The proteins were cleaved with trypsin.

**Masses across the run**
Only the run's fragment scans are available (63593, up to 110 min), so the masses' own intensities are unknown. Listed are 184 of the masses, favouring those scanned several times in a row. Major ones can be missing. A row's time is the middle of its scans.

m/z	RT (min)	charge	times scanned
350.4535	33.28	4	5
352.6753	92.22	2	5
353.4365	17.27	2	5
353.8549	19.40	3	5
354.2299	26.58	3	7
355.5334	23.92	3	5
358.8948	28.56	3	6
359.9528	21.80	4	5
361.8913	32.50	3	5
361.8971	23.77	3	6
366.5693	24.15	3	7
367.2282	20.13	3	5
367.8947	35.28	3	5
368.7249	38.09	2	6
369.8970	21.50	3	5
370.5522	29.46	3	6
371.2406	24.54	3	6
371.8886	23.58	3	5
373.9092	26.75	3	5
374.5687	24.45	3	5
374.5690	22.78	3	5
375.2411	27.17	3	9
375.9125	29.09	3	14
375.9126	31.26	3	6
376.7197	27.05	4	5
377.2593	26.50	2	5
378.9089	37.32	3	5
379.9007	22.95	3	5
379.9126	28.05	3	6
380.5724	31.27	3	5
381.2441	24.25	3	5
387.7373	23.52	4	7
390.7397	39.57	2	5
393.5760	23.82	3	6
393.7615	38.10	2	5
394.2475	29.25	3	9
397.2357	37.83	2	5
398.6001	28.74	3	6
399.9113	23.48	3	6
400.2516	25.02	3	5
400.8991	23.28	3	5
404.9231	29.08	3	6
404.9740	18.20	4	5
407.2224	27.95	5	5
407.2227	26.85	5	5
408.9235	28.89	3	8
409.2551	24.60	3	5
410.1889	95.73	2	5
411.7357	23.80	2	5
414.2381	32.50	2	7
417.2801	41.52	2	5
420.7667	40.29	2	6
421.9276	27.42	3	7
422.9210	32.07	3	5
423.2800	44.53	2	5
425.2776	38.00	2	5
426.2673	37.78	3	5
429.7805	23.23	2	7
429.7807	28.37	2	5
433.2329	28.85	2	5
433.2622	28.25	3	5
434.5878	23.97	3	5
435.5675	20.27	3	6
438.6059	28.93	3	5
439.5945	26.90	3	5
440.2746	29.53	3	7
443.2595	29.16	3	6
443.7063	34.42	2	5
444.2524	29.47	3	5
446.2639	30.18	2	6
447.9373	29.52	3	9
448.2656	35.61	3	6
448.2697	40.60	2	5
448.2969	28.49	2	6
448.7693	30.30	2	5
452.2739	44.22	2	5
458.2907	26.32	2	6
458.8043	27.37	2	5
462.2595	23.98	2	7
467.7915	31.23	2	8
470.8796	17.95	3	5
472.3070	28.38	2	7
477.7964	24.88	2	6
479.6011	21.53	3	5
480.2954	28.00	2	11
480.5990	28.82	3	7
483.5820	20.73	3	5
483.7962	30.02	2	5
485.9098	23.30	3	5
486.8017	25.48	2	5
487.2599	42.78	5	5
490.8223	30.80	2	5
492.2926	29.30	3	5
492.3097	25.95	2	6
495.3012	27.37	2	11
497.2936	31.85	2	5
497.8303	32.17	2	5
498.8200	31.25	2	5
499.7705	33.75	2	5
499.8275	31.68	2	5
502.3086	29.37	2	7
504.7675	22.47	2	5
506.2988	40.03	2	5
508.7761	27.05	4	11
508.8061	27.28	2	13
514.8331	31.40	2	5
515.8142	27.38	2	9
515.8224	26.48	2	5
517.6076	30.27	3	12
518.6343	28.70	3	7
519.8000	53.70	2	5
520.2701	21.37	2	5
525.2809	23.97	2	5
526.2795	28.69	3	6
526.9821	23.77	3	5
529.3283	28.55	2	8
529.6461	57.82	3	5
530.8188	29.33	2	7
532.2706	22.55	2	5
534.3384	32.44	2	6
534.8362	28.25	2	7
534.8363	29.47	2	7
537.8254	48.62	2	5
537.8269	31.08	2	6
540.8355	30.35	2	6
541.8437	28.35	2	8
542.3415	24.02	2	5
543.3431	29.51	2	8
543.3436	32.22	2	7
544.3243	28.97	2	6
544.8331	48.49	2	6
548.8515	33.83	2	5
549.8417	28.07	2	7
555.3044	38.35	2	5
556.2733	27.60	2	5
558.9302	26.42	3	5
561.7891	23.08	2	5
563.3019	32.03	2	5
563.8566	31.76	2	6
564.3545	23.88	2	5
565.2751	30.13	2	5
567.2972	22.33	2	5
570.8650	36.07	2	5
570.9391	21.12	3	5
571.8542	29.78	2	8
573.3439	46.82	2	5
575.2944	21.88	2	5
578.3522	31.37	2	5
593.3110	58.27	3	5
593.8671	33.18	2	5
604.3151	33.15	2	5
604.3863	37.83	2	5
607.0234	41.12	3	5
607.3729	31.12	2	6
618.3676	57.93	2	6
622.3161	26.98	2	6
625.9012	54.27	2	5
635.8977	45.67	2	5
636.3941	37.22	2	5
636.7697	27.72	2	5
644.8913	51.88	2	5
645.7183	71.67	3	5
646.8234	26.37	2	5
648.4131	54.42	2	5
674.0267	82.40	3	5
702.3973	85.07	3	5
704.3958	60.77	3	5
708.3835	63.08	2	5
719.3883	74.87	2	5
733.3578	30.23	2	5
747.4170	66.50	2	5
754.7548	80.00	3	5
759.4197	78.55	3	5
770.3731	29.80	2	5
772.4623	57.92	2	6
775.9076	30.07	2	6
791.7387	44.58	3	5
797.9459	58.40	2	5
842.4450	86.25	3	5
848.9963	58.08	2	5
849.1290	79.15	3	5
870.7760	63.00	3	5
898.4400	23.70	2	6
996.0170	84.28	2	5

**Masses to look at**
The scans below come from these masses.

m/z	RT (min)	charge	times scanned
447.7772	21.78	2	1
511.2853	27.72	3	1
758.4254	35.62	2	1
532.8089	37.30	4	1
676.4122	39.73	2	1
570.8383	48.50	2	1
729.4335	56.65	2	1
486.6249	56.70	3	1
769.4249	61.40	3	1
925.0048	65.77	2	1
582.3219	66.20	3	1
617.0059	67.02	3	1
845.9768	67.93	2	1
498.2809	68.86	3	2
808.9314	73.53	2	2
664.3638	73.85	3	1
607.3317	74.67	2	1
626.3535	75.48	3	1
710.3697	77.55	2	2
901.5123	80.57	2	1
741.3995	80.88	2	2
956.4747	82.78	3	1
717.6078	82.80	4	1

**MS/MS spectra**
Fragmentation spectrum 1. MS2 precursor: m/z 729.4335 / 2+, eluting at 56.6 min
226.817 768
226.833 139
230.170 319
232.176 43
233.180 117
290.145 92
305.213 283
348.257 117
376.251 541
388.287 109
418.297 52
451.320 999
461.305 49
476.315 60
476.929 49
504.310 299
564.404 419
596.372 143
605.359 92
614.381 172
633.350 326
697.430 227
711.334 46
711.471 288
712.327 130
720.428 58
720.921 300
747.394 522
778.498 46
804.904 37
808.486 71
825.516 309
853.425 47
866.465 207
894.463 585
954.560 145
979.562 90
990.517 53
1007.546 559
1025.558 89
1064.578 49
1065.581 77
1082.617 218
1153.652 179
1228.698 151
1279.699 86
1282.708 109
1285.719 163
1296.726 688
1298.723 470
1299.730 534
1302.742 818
Assignments: y1 451.320 | y2 564.404 | y3 711.471 | y4 825.516 | y5 954.560 | y6 1082.617 | b1 376.251 | b2 504.310 | b3 633.350 | b4 747.394 | b5 894.463 | b6 1007.546 | y4-NH3 808.486 | y6-NH3 1065.581 | b6-NH3 990.517 | a1 348.257 | a2 476.315 | a3 605.359 | a5 866.465 | precursor-H2O 2+ 720.428 | precursor-NH3 2+ 720.921 | whole tag 305.213
Peptide call: (+304.21)-AQENFIK(+304.21) [0.99]

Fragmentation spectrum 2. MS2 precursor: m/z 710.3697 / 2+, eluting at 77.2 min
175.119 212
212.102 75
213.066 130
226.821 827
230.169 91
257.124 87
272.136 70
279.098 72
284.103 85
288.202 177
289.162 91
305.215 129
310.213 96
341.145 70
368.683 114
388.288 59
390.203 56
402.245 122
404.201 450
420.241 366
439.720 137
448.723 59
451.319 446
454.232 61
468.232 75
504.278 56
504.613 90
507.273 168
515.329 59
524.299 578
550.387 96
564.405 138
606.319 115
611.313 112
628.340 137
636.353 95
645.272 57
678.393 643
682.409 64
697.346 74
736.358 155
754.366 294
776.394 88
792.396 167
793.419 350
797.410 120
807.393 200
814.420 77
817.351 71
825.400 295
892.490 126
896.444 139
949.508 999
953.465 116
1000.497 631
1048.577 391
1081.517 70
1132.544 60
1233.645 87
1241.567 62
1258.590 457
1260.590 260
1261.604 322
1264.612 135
Assignments: y1 175.119 | y2 288.202 | y5 628.340 | y6 814.420 | y7 1000.497 | b1 420.241 | b2 606.319 | b3 792.396 | b6 1132.544 | y5-NH3 611.313 | whole tag 305.215
Peptide call: (+304.21)-DWWPNQ(+0.98)LR [0.90]; alternatively (+304.21)-DWWPN(+0.98)QLR [0.05]
The fragments leave the site open.

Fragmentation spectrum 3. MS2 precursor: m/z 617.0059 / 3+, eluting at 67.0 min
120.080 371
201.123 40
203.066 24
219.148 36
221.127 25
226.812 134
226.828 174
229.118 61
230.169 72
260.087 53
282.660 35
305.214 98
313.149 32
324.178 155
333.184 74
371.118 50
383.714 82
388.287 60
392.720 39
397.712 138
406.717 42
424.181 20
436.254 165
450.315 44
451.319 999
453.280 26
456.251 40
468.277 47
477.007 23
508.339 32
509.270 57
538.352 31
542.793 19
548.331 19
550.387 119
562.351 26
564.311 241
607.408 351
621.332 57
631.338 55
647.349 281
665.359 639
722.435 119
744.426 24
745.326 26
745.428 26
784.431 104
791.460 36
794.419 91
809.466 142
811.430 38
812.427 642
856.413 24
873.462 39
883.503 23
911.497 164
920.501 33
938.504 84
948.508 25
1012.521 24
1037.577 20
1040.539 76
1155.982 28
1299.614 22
Assignments: y1 451.319 | y2 550.387 | y3 607.408 | y4 722.435 | y5 809.466 | y6 938.504 | y7 1037.577 | b1 436.254 | b2 564.311 | b3 665.359 | b4 812.427 | b5 911.497 | b6 1040.539 | b9 1299.614 | y5-H2O 791.460 | y6-H2O 920.501 | b3-H2O 647.349 | b4-H2O 794.419 | a4 784.431 | a5 883.503 | internal VE-CO 201.123 | internal SN(+0.98) 203.066 | internal VE 229.118 | internal SN(+0.98)G 260.087 | Imm-F 120.080 | whole tag 305.214
Peptide call: (+304.21)-MQTFVESN(+0.98)GVK(+304.21) [0.99]

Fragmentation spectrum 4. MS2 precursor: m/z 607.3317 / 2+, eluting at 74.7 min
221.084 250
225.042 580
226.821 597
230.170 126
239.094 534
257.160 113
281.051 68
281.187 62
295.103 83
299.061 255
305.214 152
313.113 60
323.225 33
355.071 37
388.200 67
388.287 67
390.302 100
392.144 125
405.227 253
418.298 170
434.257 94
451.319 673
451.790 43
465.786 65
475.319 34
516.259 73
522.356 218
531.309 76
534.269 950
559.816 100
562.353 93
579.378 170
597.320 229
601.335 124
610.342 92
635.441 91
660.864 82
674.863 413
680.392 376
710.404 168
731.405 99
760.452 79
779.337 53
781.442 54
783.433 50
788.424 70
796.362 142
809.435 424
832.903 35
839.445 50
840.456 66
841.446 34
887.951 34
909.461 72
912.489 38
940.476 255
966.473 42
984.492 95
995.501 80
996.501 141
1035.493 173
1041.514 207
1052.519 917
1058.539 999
Assignments: no ion series assigned
Peptide call: none found

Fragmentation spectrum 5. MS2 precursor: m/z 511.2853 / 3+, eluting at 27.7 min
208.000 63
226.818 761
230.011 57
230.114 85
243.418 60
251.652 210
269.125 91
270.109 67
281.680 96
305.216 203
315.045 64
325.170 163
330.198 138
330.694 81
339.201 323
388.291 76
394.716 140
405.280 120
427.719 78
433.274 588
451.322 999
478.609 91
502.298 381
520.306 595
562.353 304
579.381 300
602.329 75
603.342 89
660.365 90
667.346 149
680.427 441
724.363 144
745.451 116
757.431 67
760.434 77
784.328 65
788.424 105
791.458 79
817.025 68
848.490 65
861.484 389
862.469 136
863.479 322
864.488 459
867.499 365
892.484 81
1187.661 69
Assignments: y1 451.322 | y2 579.381 | y3 680.427 | b1 433.274 | b2 520.306 | b3 667.346 | b4 724.363 | y2-NH3 562.353 | y2-NH3 2+ 281.680 | y4-NH3 791.458 | y5-NH3 848.490 | b2-H2O 502.298 | b3-CH4SO 603.342 | b4-CH4SO 660.365 | b5-CH4SO 788.424 | a1 405.280 | internal QT 230.114 | whole tag 305.216
Peptide call: (+304.21)-QSM(+15.99)GQTQK(+304.21) [0.99]

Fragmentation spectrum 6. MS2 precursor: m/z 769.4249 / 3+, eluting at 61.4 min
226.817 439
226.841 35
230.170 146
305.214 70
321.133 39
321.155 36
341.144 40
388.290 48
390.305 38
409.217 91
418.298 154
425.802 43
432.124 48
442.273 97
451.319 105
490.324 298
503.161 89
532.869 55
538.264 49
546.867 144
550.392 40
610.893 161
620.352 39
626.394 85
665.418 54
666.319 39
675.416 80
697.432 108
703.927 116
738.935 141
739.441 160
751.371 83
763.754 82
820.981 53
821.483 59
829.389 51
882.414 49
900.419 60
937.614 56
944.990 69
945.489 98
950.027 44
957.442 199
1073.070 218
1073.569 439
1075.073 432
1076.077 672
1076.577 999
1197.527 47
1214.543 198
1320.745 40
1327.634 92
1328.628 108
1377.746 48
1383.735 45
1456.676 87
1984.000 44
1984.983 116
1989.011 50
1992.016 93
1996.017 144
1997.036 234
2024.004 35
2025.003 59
Assignments: y3 409.217 | y4 538.264 | y5 666.319 | y6 829.389 | y7 900.419 | y8 957.442 | y10 1214.543 | y11 1327.634 | y12 1456.676 | y13 2+ 944.990 | b1 418.298 | b2 2+ 425.802 | b3 2+ 490.324 | b4 2+ 546.867 | b5 2+ 610.893 | b6 2+ 675.416 | b7 2+ 703.927 | b8 2+ 739.441 | b9 2+ 820.981 | y2-NH3 321.155 | y7-H2O 882.414 | y10-NH3 1197.527 | a1 390.305 | precursor-NH3 3+ 763.754 | whole tag 305.214 | b9 2+ isotope 821.483 | y13 2+ isotope 945.489 | y11 isotope 1328.628
Peptide call: (+304.21)-LK(+304.21)EIQEGAYQEAYR [0.99]

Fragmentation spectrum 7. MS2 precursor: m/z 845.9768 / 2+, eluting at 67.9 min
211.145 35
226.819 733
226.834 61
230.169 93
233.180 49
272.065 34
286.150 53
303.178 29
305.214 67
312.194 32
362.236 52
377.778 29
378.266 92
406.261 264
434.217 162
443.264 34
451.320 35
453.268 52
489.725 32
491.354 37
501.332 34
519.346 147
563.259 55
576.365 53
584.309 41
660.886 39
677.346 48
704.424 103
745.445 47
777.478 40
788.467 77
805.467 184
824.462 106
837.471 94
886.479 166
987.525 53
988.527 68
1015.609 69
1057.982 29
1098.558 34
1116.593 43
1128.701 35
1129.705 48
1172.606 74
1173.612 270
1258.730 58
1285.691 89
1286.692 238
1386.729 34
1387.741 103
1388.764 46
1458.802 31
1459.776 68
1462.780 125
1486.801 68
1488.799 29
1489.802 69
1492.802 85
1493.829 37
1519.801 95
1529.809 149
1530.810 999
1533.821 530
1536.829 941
Assignments: y2 303.178 | y3 434.217 | y4 563.259 | y7 886.479 | y8 987.525 | y10 1172.606 | y11 1285.691 | b1 406.261 | b2 519.346 | b3 576.365 | b4 704.424 | b5 805.467 | b7 1015.609 | b8 1128.701 | b10 1388.764 | y2-NH3 286.150 | y9-NH3 1098.558 | b2-H2O 501.332 | a1 378.266 | a2 491.354 | a5 777.478 | internal TPL 312.194 | internal PLIE 453.268 | internal PLIEM 584.309 | whole tag 305.214 | b8 isotope 1129.705
Peptide call: (+304.21)-TIGQTPLIEMQR [0.99]

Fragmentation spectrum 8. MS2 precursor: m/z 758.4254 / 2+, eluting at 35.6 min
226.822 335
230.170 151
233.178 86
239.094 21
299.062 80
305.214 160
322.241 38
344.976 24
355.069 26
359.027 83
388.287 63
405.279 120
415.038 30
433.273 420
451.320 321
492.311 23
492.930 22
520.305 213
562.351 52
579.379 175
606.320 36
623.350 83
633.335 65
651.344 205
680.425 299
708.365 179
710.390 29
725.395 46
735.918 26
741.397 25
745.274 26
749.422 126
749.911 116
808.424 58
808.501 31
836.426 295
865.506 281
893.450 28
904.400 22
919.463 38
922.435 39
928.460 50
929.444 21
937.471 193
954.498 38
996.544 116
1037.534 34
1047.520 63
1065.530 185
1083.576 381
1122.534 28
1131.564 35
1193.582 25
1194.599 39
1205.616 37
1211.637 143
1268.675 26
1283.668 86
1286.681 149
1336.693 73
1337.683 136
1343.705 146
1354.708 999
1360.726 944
Compared with scan 5, the neutral mass is about 16.00 Da lighter. Recurring here: scan 5's b1, b2, y1, y2 and y3. Moved by the same mass: that scan's b3 to 651.344, b4 to 708.365.
Assignments: y1 451.320 | y2 579.379 | y3 680.425 | y5 865.506 | y6 996.544 | y7 1083.576 | b1 433.273 | b2 520.305 | b3 651.344 | b4 708.365 | b5 836.426 | b6 937.471 | b7 1065.530 | y2-NH3 562.351 | b3-H2O 633.335 | b6-H2O 919.463 | b7-H2O 1047.520 | a1 405.279 | a2 492.311 | a3 623.350 | a7 1037.534 | precursor-H2O 2+ 749.422 | precursor-NH3 2+ 749.911 | whole tag 305.214
Peptide call: (+304.21)-QSMGQTQK(+304.21) [0.99]

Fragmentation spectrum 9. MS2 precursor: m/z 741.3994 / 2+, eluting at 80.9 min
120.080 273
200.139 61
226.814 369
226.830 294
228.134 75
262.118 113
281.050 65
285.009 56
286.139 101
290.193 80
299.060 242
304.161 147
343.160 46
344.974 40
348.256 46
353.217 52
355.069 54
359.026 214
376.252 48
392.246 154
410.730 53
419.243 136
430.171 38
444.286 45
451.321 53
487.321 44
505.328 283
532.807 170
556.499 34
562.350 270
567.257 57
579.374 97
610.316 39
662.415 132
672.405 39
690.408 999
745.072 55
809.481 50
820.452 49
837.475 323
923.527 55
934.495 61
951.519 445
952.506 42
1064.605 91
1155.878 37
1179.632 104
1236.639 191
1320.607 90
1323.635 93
Assignments: b1 392.246 | b2 505.328 | b3 562.350 | b4 690.408 | b5 837.475 | b6 951.519 | b7 1064.605 | b8 1179.632 | b9 1236.639 | y2-H2O 228.134 | y3-NH3 286.139 | b2-H2O 487.321 | b4-H2O 672.405 | b5-NH3 820.452 | b6-NH3 934.495 | a4 662.415 | a5 809.481 | a6 923.527 | internal FN 262.118 | internal NLD 343.160 | Imm-F 120.080
Peptide call: (+304.21)-SLGQFNLDGIN [0.99]

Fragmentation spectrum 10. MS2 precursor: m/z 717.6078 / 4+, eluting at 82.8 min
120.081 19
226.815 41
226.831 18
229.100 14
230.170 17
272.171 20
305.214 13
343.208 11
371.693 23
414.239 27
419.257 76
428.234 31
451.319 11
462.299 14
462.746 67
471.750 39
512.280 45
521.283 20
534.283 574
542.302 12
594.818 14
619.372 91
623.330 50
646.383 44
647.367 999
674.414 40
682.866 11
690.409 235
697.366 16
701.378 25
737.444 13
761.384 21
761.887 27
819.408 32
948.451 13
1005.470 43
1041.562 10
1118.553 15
Assignments: y2 272.171 | y3 343.208 | y5 542.302 | y8 819.408 | y9 948.451 | y10 1005.470 | y11 1118.553 | b4 2+ 371.693 | b5 2+ 428.234 | b6 2+ 471.750 | b7 1041.562 | b7 2+ 521.283 | b8 2+ 594.818 | b9 2+ 623.330 | b11 2+ 761.384 | b6-H2O 2+ 462.746 | b7-H2O 2+ 512.280 | Imm-F 120.081 | whole tag 305.214 | b11 2+ isotope 761.887
Peptide call: (+304.21)-HEGNISVFGFEPMLGEGGYQAAPR [0.99]

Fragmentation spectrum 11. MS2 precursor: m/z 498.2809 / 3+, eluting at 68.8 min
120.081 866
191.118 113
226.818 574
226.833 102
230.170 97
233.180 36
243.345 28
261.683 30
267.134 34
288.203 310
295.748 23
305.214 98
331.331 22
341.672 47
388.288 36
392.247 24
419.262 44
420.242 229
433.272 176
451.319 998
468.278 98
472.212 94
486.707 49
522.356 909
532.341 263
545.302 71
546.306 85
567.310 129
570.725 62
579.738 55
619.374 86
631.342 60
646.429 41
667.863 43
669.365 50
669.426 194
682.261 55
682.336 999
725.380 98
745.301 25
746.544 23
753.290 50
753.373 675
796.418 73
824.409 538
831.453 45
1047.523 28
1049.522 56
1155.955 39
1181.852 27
Assignments: y1 451.319 | y2 522.356 | y2 2+ 261.683 | y3 669.426 | b1 420.242 | b2 567.310 | b3 682.336 | b4 753.373 | b5 824.409 | a1 392.247 | a4 725.380 | a5 796.418 | Imm-F 120.081 | whole tag 305.214
Peptide call: (+304.21)-DFDAAFAK(+304.21) [0.99]

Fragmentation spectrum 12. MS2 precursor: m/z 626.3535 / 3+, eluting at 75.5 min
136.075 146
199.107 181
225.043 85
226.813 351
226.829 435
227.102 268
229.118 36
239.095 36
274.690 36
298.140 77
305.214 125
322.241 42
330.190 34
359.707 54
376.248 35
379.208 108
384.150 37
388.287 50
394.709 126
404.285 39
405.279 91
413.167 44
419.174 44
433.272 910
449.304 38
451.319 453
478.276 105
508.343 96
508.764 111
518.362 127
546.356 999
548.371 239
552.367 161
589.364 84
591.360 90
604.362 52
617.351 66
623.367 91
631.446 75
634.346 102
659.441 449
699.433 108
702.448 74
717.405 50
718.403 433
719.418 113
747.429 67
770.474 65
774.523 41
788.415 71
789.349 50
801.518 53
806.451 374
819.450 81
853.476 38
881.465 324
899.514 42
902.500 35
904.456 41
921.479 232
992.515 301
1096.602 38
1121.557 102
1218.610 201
Assignments: y3 379.208 | y4 478.276 | y5 591.360 | y6 719.418 | y7 806.451 | y8 921.479 | y9 992.515 | y10 1121.557 | y11 1218.610 | b1 433.272 | b2 546.356 | b3 659.441 | y8-NH3 904.456 | a1 405.279 | a2 518.362 | a3 631.446 | internal PE-CO 199.107 | internal PE 227.102 | internal PEA 298.140 | internal PEAN(+0.98) 413.167 | whole tag 305.214
Peptide call: (+304.21)-QILPEAN(+0.98)SQIVGFR [0.99]

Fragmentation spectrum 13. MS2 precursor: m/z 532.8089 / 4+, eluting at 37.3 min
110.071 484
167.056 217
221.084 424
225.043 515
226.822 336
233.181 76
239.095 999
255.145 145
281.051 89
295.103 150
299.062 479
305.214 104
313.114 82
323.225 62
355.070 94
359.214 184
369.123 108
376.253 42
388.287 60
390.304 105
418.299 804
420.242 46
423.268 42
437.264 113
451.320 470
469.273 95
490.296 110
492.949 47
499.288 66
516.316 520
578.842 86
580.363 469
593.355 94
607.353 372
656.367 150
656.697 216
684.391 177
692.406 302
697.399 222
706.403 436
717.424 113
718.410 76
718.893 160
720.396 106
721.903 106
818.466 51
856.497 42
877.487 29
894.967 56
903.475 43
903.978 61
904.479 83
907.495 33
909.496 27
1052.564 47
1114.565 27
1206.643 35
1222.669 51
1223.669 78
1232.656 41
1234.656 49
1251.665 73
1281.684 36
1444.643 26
Assignments: y1 451.320 | y2 580.363 | y3 2+ 359.214 | y4 818.466 | b1 376.253 | b2 490.296 | b4 717.424 | b5 2+ 437.264 | b8 2+ 578.842 | b9 2+ 607.353 | b11 2+ 706.403 | b5-NH3 856.497 | b11-H2O 2+ 697.399 | Imm-H 110.071 | whole tag 305.214
Peptide call: (+304.21)-ANINRPVSGPTHEK(+304.21) [0.99]

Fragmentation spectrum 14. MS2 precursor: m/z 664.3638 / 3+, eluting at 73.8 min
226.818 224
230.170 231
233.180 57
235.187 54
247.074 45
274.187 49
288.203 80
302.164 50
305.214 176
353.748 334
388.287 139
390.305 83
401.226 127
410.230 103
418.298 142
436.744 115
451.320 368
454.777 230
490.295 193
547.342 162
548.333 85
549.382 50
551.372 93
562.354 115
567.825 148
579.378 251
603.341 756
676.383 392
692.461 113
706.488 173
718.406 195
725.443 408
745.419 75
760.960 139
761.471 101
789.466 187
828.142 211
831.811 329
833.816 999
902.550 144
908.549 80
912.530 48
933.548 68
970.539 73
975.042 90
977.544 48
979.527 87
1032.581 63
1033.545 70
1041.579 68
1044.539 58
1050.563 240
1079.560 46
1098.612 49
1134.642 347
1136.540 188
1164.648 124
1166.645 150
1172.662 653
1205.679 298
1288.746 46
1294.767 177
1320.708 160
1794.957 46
Assignments: y1 451.320 | y2 579.378 | y3 692.461 | b2 490.295 | b4 718.406 | y2-NH3 562.354 | whole tag 305.214
Peptide call: (+304.21)-GQIDTAMDYLQK(+304.21) [0.90]

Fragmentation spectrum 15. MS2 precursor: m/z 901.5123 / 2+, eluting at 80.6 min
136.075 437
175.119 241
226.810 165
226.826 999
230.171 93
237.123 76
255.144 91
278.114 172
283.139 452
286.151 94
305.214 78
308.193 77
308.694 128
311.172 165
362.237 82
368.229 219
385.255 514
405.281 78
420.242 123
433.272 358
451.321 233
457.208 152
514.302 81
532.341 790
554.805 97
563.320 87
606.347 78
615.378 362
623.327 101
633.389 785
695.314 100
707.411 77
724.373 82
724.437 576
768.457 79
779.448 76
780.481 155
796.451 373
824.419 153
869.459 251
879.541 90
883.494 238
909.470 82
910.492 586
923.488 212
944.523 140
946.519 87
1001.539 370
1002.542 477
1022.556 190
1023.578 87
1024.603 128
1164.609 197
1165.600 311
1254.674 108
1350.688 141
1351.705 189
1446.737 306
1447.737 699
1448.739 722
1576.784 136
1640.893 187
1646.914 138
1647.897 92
Assignments: y1 451.321 | y4 780.481 | y5 879.541 | b1 420.242 | b3 606.347 | b5 824.419 | b6 923.488 | b7 1022.556 | b10 1351.705 | whole tag 305.214
Peptide call: (+304.21)-DSVSMVVSELK(+304.21) [0.90]
Probably co-isolated: (+304.21)-GAVTYNLTEPGQYGGYPLEPLR (3+), giving y1 175.119 | y3 385.255 | b2 433.272 | y4 514.302 | b3 532.341 | b4 633.389 | y6 724.437 | b5 796.451 | b6 910.492 | y8 944.523 | y9 1001.539 | b7 1023.578 | y10 1164.609 | y13 1446.737

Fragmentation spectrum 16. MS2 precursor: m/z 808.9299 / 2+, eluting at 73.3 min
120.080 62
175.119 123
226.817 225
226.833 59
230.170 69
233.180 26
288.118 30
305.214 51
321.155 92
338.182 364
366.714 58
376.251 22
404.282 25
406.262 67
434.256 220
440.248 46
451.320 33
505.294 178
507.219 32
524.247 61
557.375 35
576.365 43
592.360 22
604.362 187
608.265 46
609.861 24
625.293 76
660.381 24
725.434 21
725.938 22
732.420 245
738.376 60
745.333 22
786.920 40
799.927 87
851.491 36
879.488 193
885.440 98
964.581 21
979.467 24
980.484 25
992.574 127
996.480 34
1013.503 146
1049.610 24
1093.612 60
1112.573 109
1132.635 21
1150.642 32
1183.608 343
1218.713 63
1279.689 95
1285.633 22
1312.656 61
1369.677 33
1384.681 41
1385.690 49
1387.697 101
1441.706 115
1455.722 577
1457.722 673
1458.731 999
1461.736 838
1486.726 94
Assignments: y1 175.119 | y2 338.182 | y4 524.247 | y5 625.293 | y6 738.376 | y7 885.440 | y8 1013.503 | y9 1112.573 | y10 1183.608 | b1 434.256 | b2 505.294 | b3 604.362 | b4 732.420 | b5 879.488 | b6 992.574 | b7 1093.612 | b8 1150.642 | b9 1279.689 | y2-NH3 321.155 | y4-NH3 507.219 | y5-NH3 608.265 | y8-NH3 996.480 | b8-H2O 1132.635 | a1 406.262 | a3 576.365 | a5 851.491 | a6 964.581 | precursor-H2O 2+ 799.927 | internal TGE 288.118 | Imm-F 120.080 | whole tag 305.214
Peptide call: (+304.21)-EAVQFLTGEYR [0.99]

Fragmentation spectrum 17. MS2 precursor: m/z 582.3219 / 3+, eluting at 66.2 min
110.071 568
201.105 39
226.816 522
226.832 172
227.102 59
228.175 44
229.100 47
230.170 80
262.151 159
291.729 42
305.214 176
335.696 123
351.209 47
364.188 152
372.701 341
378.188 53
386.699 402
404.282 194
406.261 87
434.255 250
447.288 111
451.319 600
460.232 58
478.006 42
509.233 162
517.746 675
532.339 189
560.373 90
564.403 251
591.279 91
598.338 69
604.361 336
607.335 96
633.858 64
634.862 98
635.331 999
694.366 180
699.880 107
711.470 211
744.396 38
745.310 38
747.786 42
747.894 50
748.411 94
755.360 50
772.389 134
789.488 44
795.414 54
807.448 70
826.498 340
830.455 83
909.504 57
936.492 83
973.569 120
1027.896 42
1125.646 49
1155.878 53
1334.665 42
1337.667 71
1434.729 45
Assignments: y1 451.319 | y2 564.403 | y3 711.470 | y4 826.498 | y5 973.569 | b1 434.255 | b3 635.331 | b4 772.389 | b4 2+ 386.699 | b5 2+ 460.232 | b6 2+ 517.746 | b7 2+ 591.279 | b4-NH3 755.360 | b4-NH3 2+ 378.188 | b6-NH3 2+ 509.233 | a1 406.261 | a3 607.335 | a4 744.396 | Imm-H 110.071 | whole tag 305.214
Peptide call: (+304.21)-ESNHFDFLK(+304.21) [0.99]

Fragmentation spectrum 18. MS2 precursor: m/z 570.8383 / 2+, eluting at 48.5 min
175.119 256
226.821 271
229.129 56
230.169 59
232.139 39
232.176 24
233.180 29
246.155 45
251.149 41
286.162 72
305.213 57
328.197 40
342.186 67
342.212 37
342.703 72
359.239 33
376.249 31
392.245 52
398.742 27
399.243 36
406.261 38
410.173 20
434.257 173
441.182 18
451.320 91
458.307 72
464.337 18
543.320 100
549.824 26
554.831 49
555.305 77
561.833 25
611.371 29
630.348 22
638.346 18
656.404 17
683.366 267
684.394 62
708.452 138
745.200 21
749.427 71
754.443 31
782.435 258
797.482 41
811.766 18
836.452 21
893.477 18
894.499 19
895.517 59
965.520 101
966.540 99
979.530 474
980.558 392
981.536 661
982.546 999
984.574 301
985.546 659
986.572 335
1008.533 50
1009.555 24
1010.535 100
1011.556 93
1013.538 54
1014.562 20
Assignments: y1 175.119 | y2 246.155 | y3 359.239 | y4 458.307 | y6 749.427 | b1 392.245 | b2 555.305 | b3 683.366 | b4 782.435 | b5 895.517 | y2-NH3 229.129 | y3-NH3 342.212 | a4 754.443 | precursor-H2O 2+ 561.833 | whole tag 305.213
Peptide call: (+304.21)-SYQVIAR [0.65]; alternatively (+304.21)-SYQVLAR [0.35]
Leucine and isoleucine cannot be told apart here.

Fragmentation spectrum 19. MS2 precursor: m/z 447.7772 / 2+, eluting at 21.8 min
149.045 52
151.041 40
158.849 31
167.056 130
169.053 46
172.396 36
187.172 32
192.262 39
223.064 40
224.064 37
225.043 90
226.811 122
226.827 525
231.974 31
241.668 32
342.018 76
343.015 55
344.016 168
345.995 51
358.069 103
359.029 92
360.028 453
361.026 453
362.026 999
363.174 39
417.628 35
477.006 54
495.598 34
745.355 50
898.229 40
Assignments: no ion series assigned
Peptide call: unassigned

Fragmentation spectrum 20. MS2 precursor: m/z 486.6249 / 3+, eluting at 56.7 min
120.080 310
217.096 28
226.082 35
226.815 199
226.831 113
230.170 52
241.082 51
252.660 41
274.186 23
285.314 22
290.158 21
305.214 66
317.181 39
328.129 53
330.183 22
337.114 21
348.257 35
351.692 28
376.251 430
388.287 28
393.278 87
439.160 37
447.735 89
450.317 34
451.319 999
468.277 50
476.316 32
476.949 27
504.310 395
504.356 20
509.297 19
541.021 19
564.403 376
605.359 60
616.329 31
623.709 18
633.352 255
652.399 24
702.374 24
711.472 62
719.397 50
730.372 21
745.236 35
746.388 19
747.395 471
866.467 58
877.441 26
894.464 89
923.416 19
Same neutral mass as scan 1, at another charge and at about the same time. The peaks in common include scan 1's b1, b2, b3, b4, b5, y1, y2 and y3.
Assignments: y1 451.319 | y2 564.403 | y3 711.472 | b1 376.251 | b2 504.310 | b3 633.352 | b4 747.395 | b5 894.464 | b3-NH3 616.329 | b4-NH3 730.372 | b5-NH3 877.441 | a1 348.257 | a2 476.316 | a3 605.359 | a4 719.397 | a5 866.467 | Imm-F 120.080 | whole tag 305.214
Peptide call: (+304.21)-AQENFIK(+304.21) [0.99]

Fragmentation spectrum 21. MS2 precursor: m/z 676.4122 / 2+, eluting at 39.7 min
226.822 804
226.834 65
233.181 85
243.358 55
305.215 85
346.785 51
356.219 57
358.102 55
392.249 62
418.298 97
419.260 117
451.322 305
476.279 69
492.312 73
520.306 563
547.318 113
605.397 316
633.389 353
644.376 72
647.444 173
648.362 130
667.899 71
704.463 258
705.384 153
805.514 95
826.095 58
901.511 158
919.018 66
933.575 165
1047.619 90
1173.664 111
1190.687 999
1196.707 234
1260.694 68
Assignments: y1 451.322 | y3 647.444 | y4 704.463 | y5 805.514 | y7 933.575 | b1 419.260 | b2 476.279 | b3 547.318 | b4 648.362 | b5 705.384 | b7 901.511 | precursor-NH3 2+ 667.899 | whole tag 305.215
Peptide call: (+304.21)-NGATGPVK(+304.21) [0.99]

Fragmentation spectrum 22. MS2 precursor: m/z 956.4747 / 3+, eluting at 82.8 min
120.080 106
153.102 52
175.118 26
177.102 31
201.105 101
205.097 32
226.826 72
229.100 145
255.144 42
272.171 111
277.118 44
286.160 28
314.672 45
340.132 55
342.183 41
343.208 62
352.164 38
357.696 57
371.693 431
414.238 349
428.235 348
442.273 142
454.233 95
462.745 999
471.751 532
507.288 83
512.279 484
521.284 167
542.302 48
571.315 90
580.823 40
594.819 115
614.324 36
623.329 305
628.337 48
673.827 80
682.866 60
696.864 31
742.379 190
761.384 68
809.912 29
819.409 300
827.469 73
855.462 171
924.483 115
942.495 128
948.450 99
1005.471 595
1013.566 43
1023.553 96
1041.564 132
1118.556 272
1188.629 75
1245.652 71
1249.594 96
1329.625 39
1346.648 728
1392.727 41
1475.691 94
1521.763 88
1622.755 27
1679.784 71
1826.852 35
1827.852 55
The same neutral mass as scan 10, in a different charge state and at about the same time. Shared peaks include that scan's b11 2+, y2, y3, y5, y8, y9, y10 and y11.
Assignments: y1 175.118 | y2 272.171 | y3 343.208 | y5 542.302 | y8 819.409 | y9 948.450 | y10 1005.471 | y11 1118.556 | y12 1249.594 | y13 1346.648 | y13 2+ 673.827 | y14 1475.691 | y15 1622.755 | y16 1679.784 | y17 1826.852 | b1 442.273 | b2 571.315 | b2 2+ 286.160 | b3 628.337 | b3 2+ 314.672 | b4 742.379 | b4 2+ 371.693 | b5 855.462 | b5 2+ 428.235 | b6 942.495 | b6 2+ 471.751 | b7 1041.564 | b7 2+ 521.284 | b8 1188.629 | b8 2+ 594.819 | b9 1245.652 | b9 2+ 623.329 | b10 1392.727 | b10 2+ 696.864 | b11 1521.763 | b11 2+ 761.384 | b12 2+ 809.912 | y2-NH3 255.144 | y13-NH3 1329.625 | b6-H2O 924.483 | b6-H2O 2+ 462.745 | b7-H2O 1023.553 | b7-H2O 2+ 512.279 | b9-H2O 2+ 614.324 | a5 827.469 | a7 1013.566 | internal FG-CO 177.102 | internal PM-CO 201.105 | internal FG 205.097 | internal PM 229.100 | internal FE 277.118 | internal PML 342.183 | internal FGF 352.164 | Imm-F 120.080 | y17 isotope 1827.852
Peptide call: (+304.21)-HEGNISVFGFEPMLGEGGYQAAPR [0.99]

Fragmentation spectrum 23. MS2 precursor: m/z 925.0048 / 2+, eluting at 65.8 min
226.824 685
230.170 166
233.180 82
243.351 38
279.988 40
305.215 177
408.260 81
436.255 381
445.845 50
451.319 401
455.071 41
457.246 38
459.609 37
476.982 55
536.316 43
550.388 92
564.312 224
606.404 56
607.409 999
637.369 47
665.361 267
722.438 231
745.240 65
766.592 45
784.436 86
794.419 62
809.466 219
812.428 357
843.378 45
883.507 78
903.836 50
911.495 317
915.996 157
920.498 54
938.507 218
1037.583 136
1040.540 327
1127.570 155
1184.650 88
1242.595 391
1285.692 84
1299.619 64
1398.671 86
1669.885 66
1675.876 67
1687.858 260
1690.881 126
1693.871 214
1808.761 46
Same neutral mass as scan 3, at another charge. Shared peaks include that scan's b9, y1, y2, y3, y4, y5, y6 and y7.
Assignments: y1 451.319 | y2 550.388 | y3 607.409 | y4 722.438 | y5 809.466 | y6 938.507 | y7 1037.583 | y8 1184.650 | y9 1285.692 | b1 436.255 | b2 564.312 | b3 665.361 | b4 812.428 | b5 911.495 | b6 1040.540 | b7 1127.570 | b8 1242.595 | b9 1299.619 | y6-H2O 920.498 | b4-H2O 794.419 | a1 408.260 | a2 536.316 | a3 637.369 | a4 784.436 | a5 883.507 | precursor-H2O 2+ 915.996 | whole tag 305.215
Peptide call: (+304.21)-MQTFVESN(+0.98)GVK(+304.21) [0.99]

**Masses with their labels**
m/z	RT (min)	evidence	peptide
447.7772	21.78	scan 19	unassigned
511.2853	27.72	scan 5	(+304.21)-QSM(+15.99)GQTQK(+304.21)
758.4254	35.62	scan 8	(+304.21)-QSMGQTQK(+304.21)
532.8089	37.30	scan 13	(+304.21)-ANINRPVSGPTHEK(+304.21)
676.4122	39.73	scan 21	(+304.21)-NGATGPVK(+304.21)
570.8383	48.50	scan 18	(+304.21)-SYQVIAR (I or L uncertain)
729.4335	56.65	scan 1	(+304.21)-AQENFIK(+304.21)
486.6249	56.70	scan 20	(+304.21)-AQENFIK(+304.21)
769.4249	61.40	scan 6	(+304.21)-LK(+304.21)EIQEGAYQEAYR
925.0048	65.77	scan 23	(+304.21)-MQTFVESN(+0.98)GVK(+304.21)
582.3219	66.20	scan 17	(+304.21)-ESNHFDFLK(+304.21)
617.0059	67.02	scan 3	(+304.21)-MQTFVESN(+0.98)GVK(+304.21)
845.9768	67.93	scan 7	(+304.21)-TIGQTPLIEMQR
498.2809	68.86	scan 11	(+304.21)-DFDAAFAK(+304.21)
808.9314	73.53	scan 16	(+304.21)-EAVQFLTGEYR
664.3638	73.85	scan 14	(+304.21)-GQIDTAMDYLQK(+304.21)
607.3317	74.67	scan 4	unassigned
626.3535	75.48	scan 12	(+304.21)-QILPEAN(+0.98)SQIVGFR
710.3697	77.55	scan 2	(+304.21)-DWWPNQ(+0.98)LR (site uncertain)
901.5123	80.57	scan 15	(+304.21)-DSVSMVVSELK(+304.21)
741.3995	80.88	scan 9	(+304.21)-SLGQFNLDGIN
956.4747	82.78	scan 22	(+304.21)-HEGNISVFGFEPMLGEGGYQAAPR
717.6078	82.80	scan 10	(+304.21)-HEGNISVFGFEPMLGEGGYQAAPR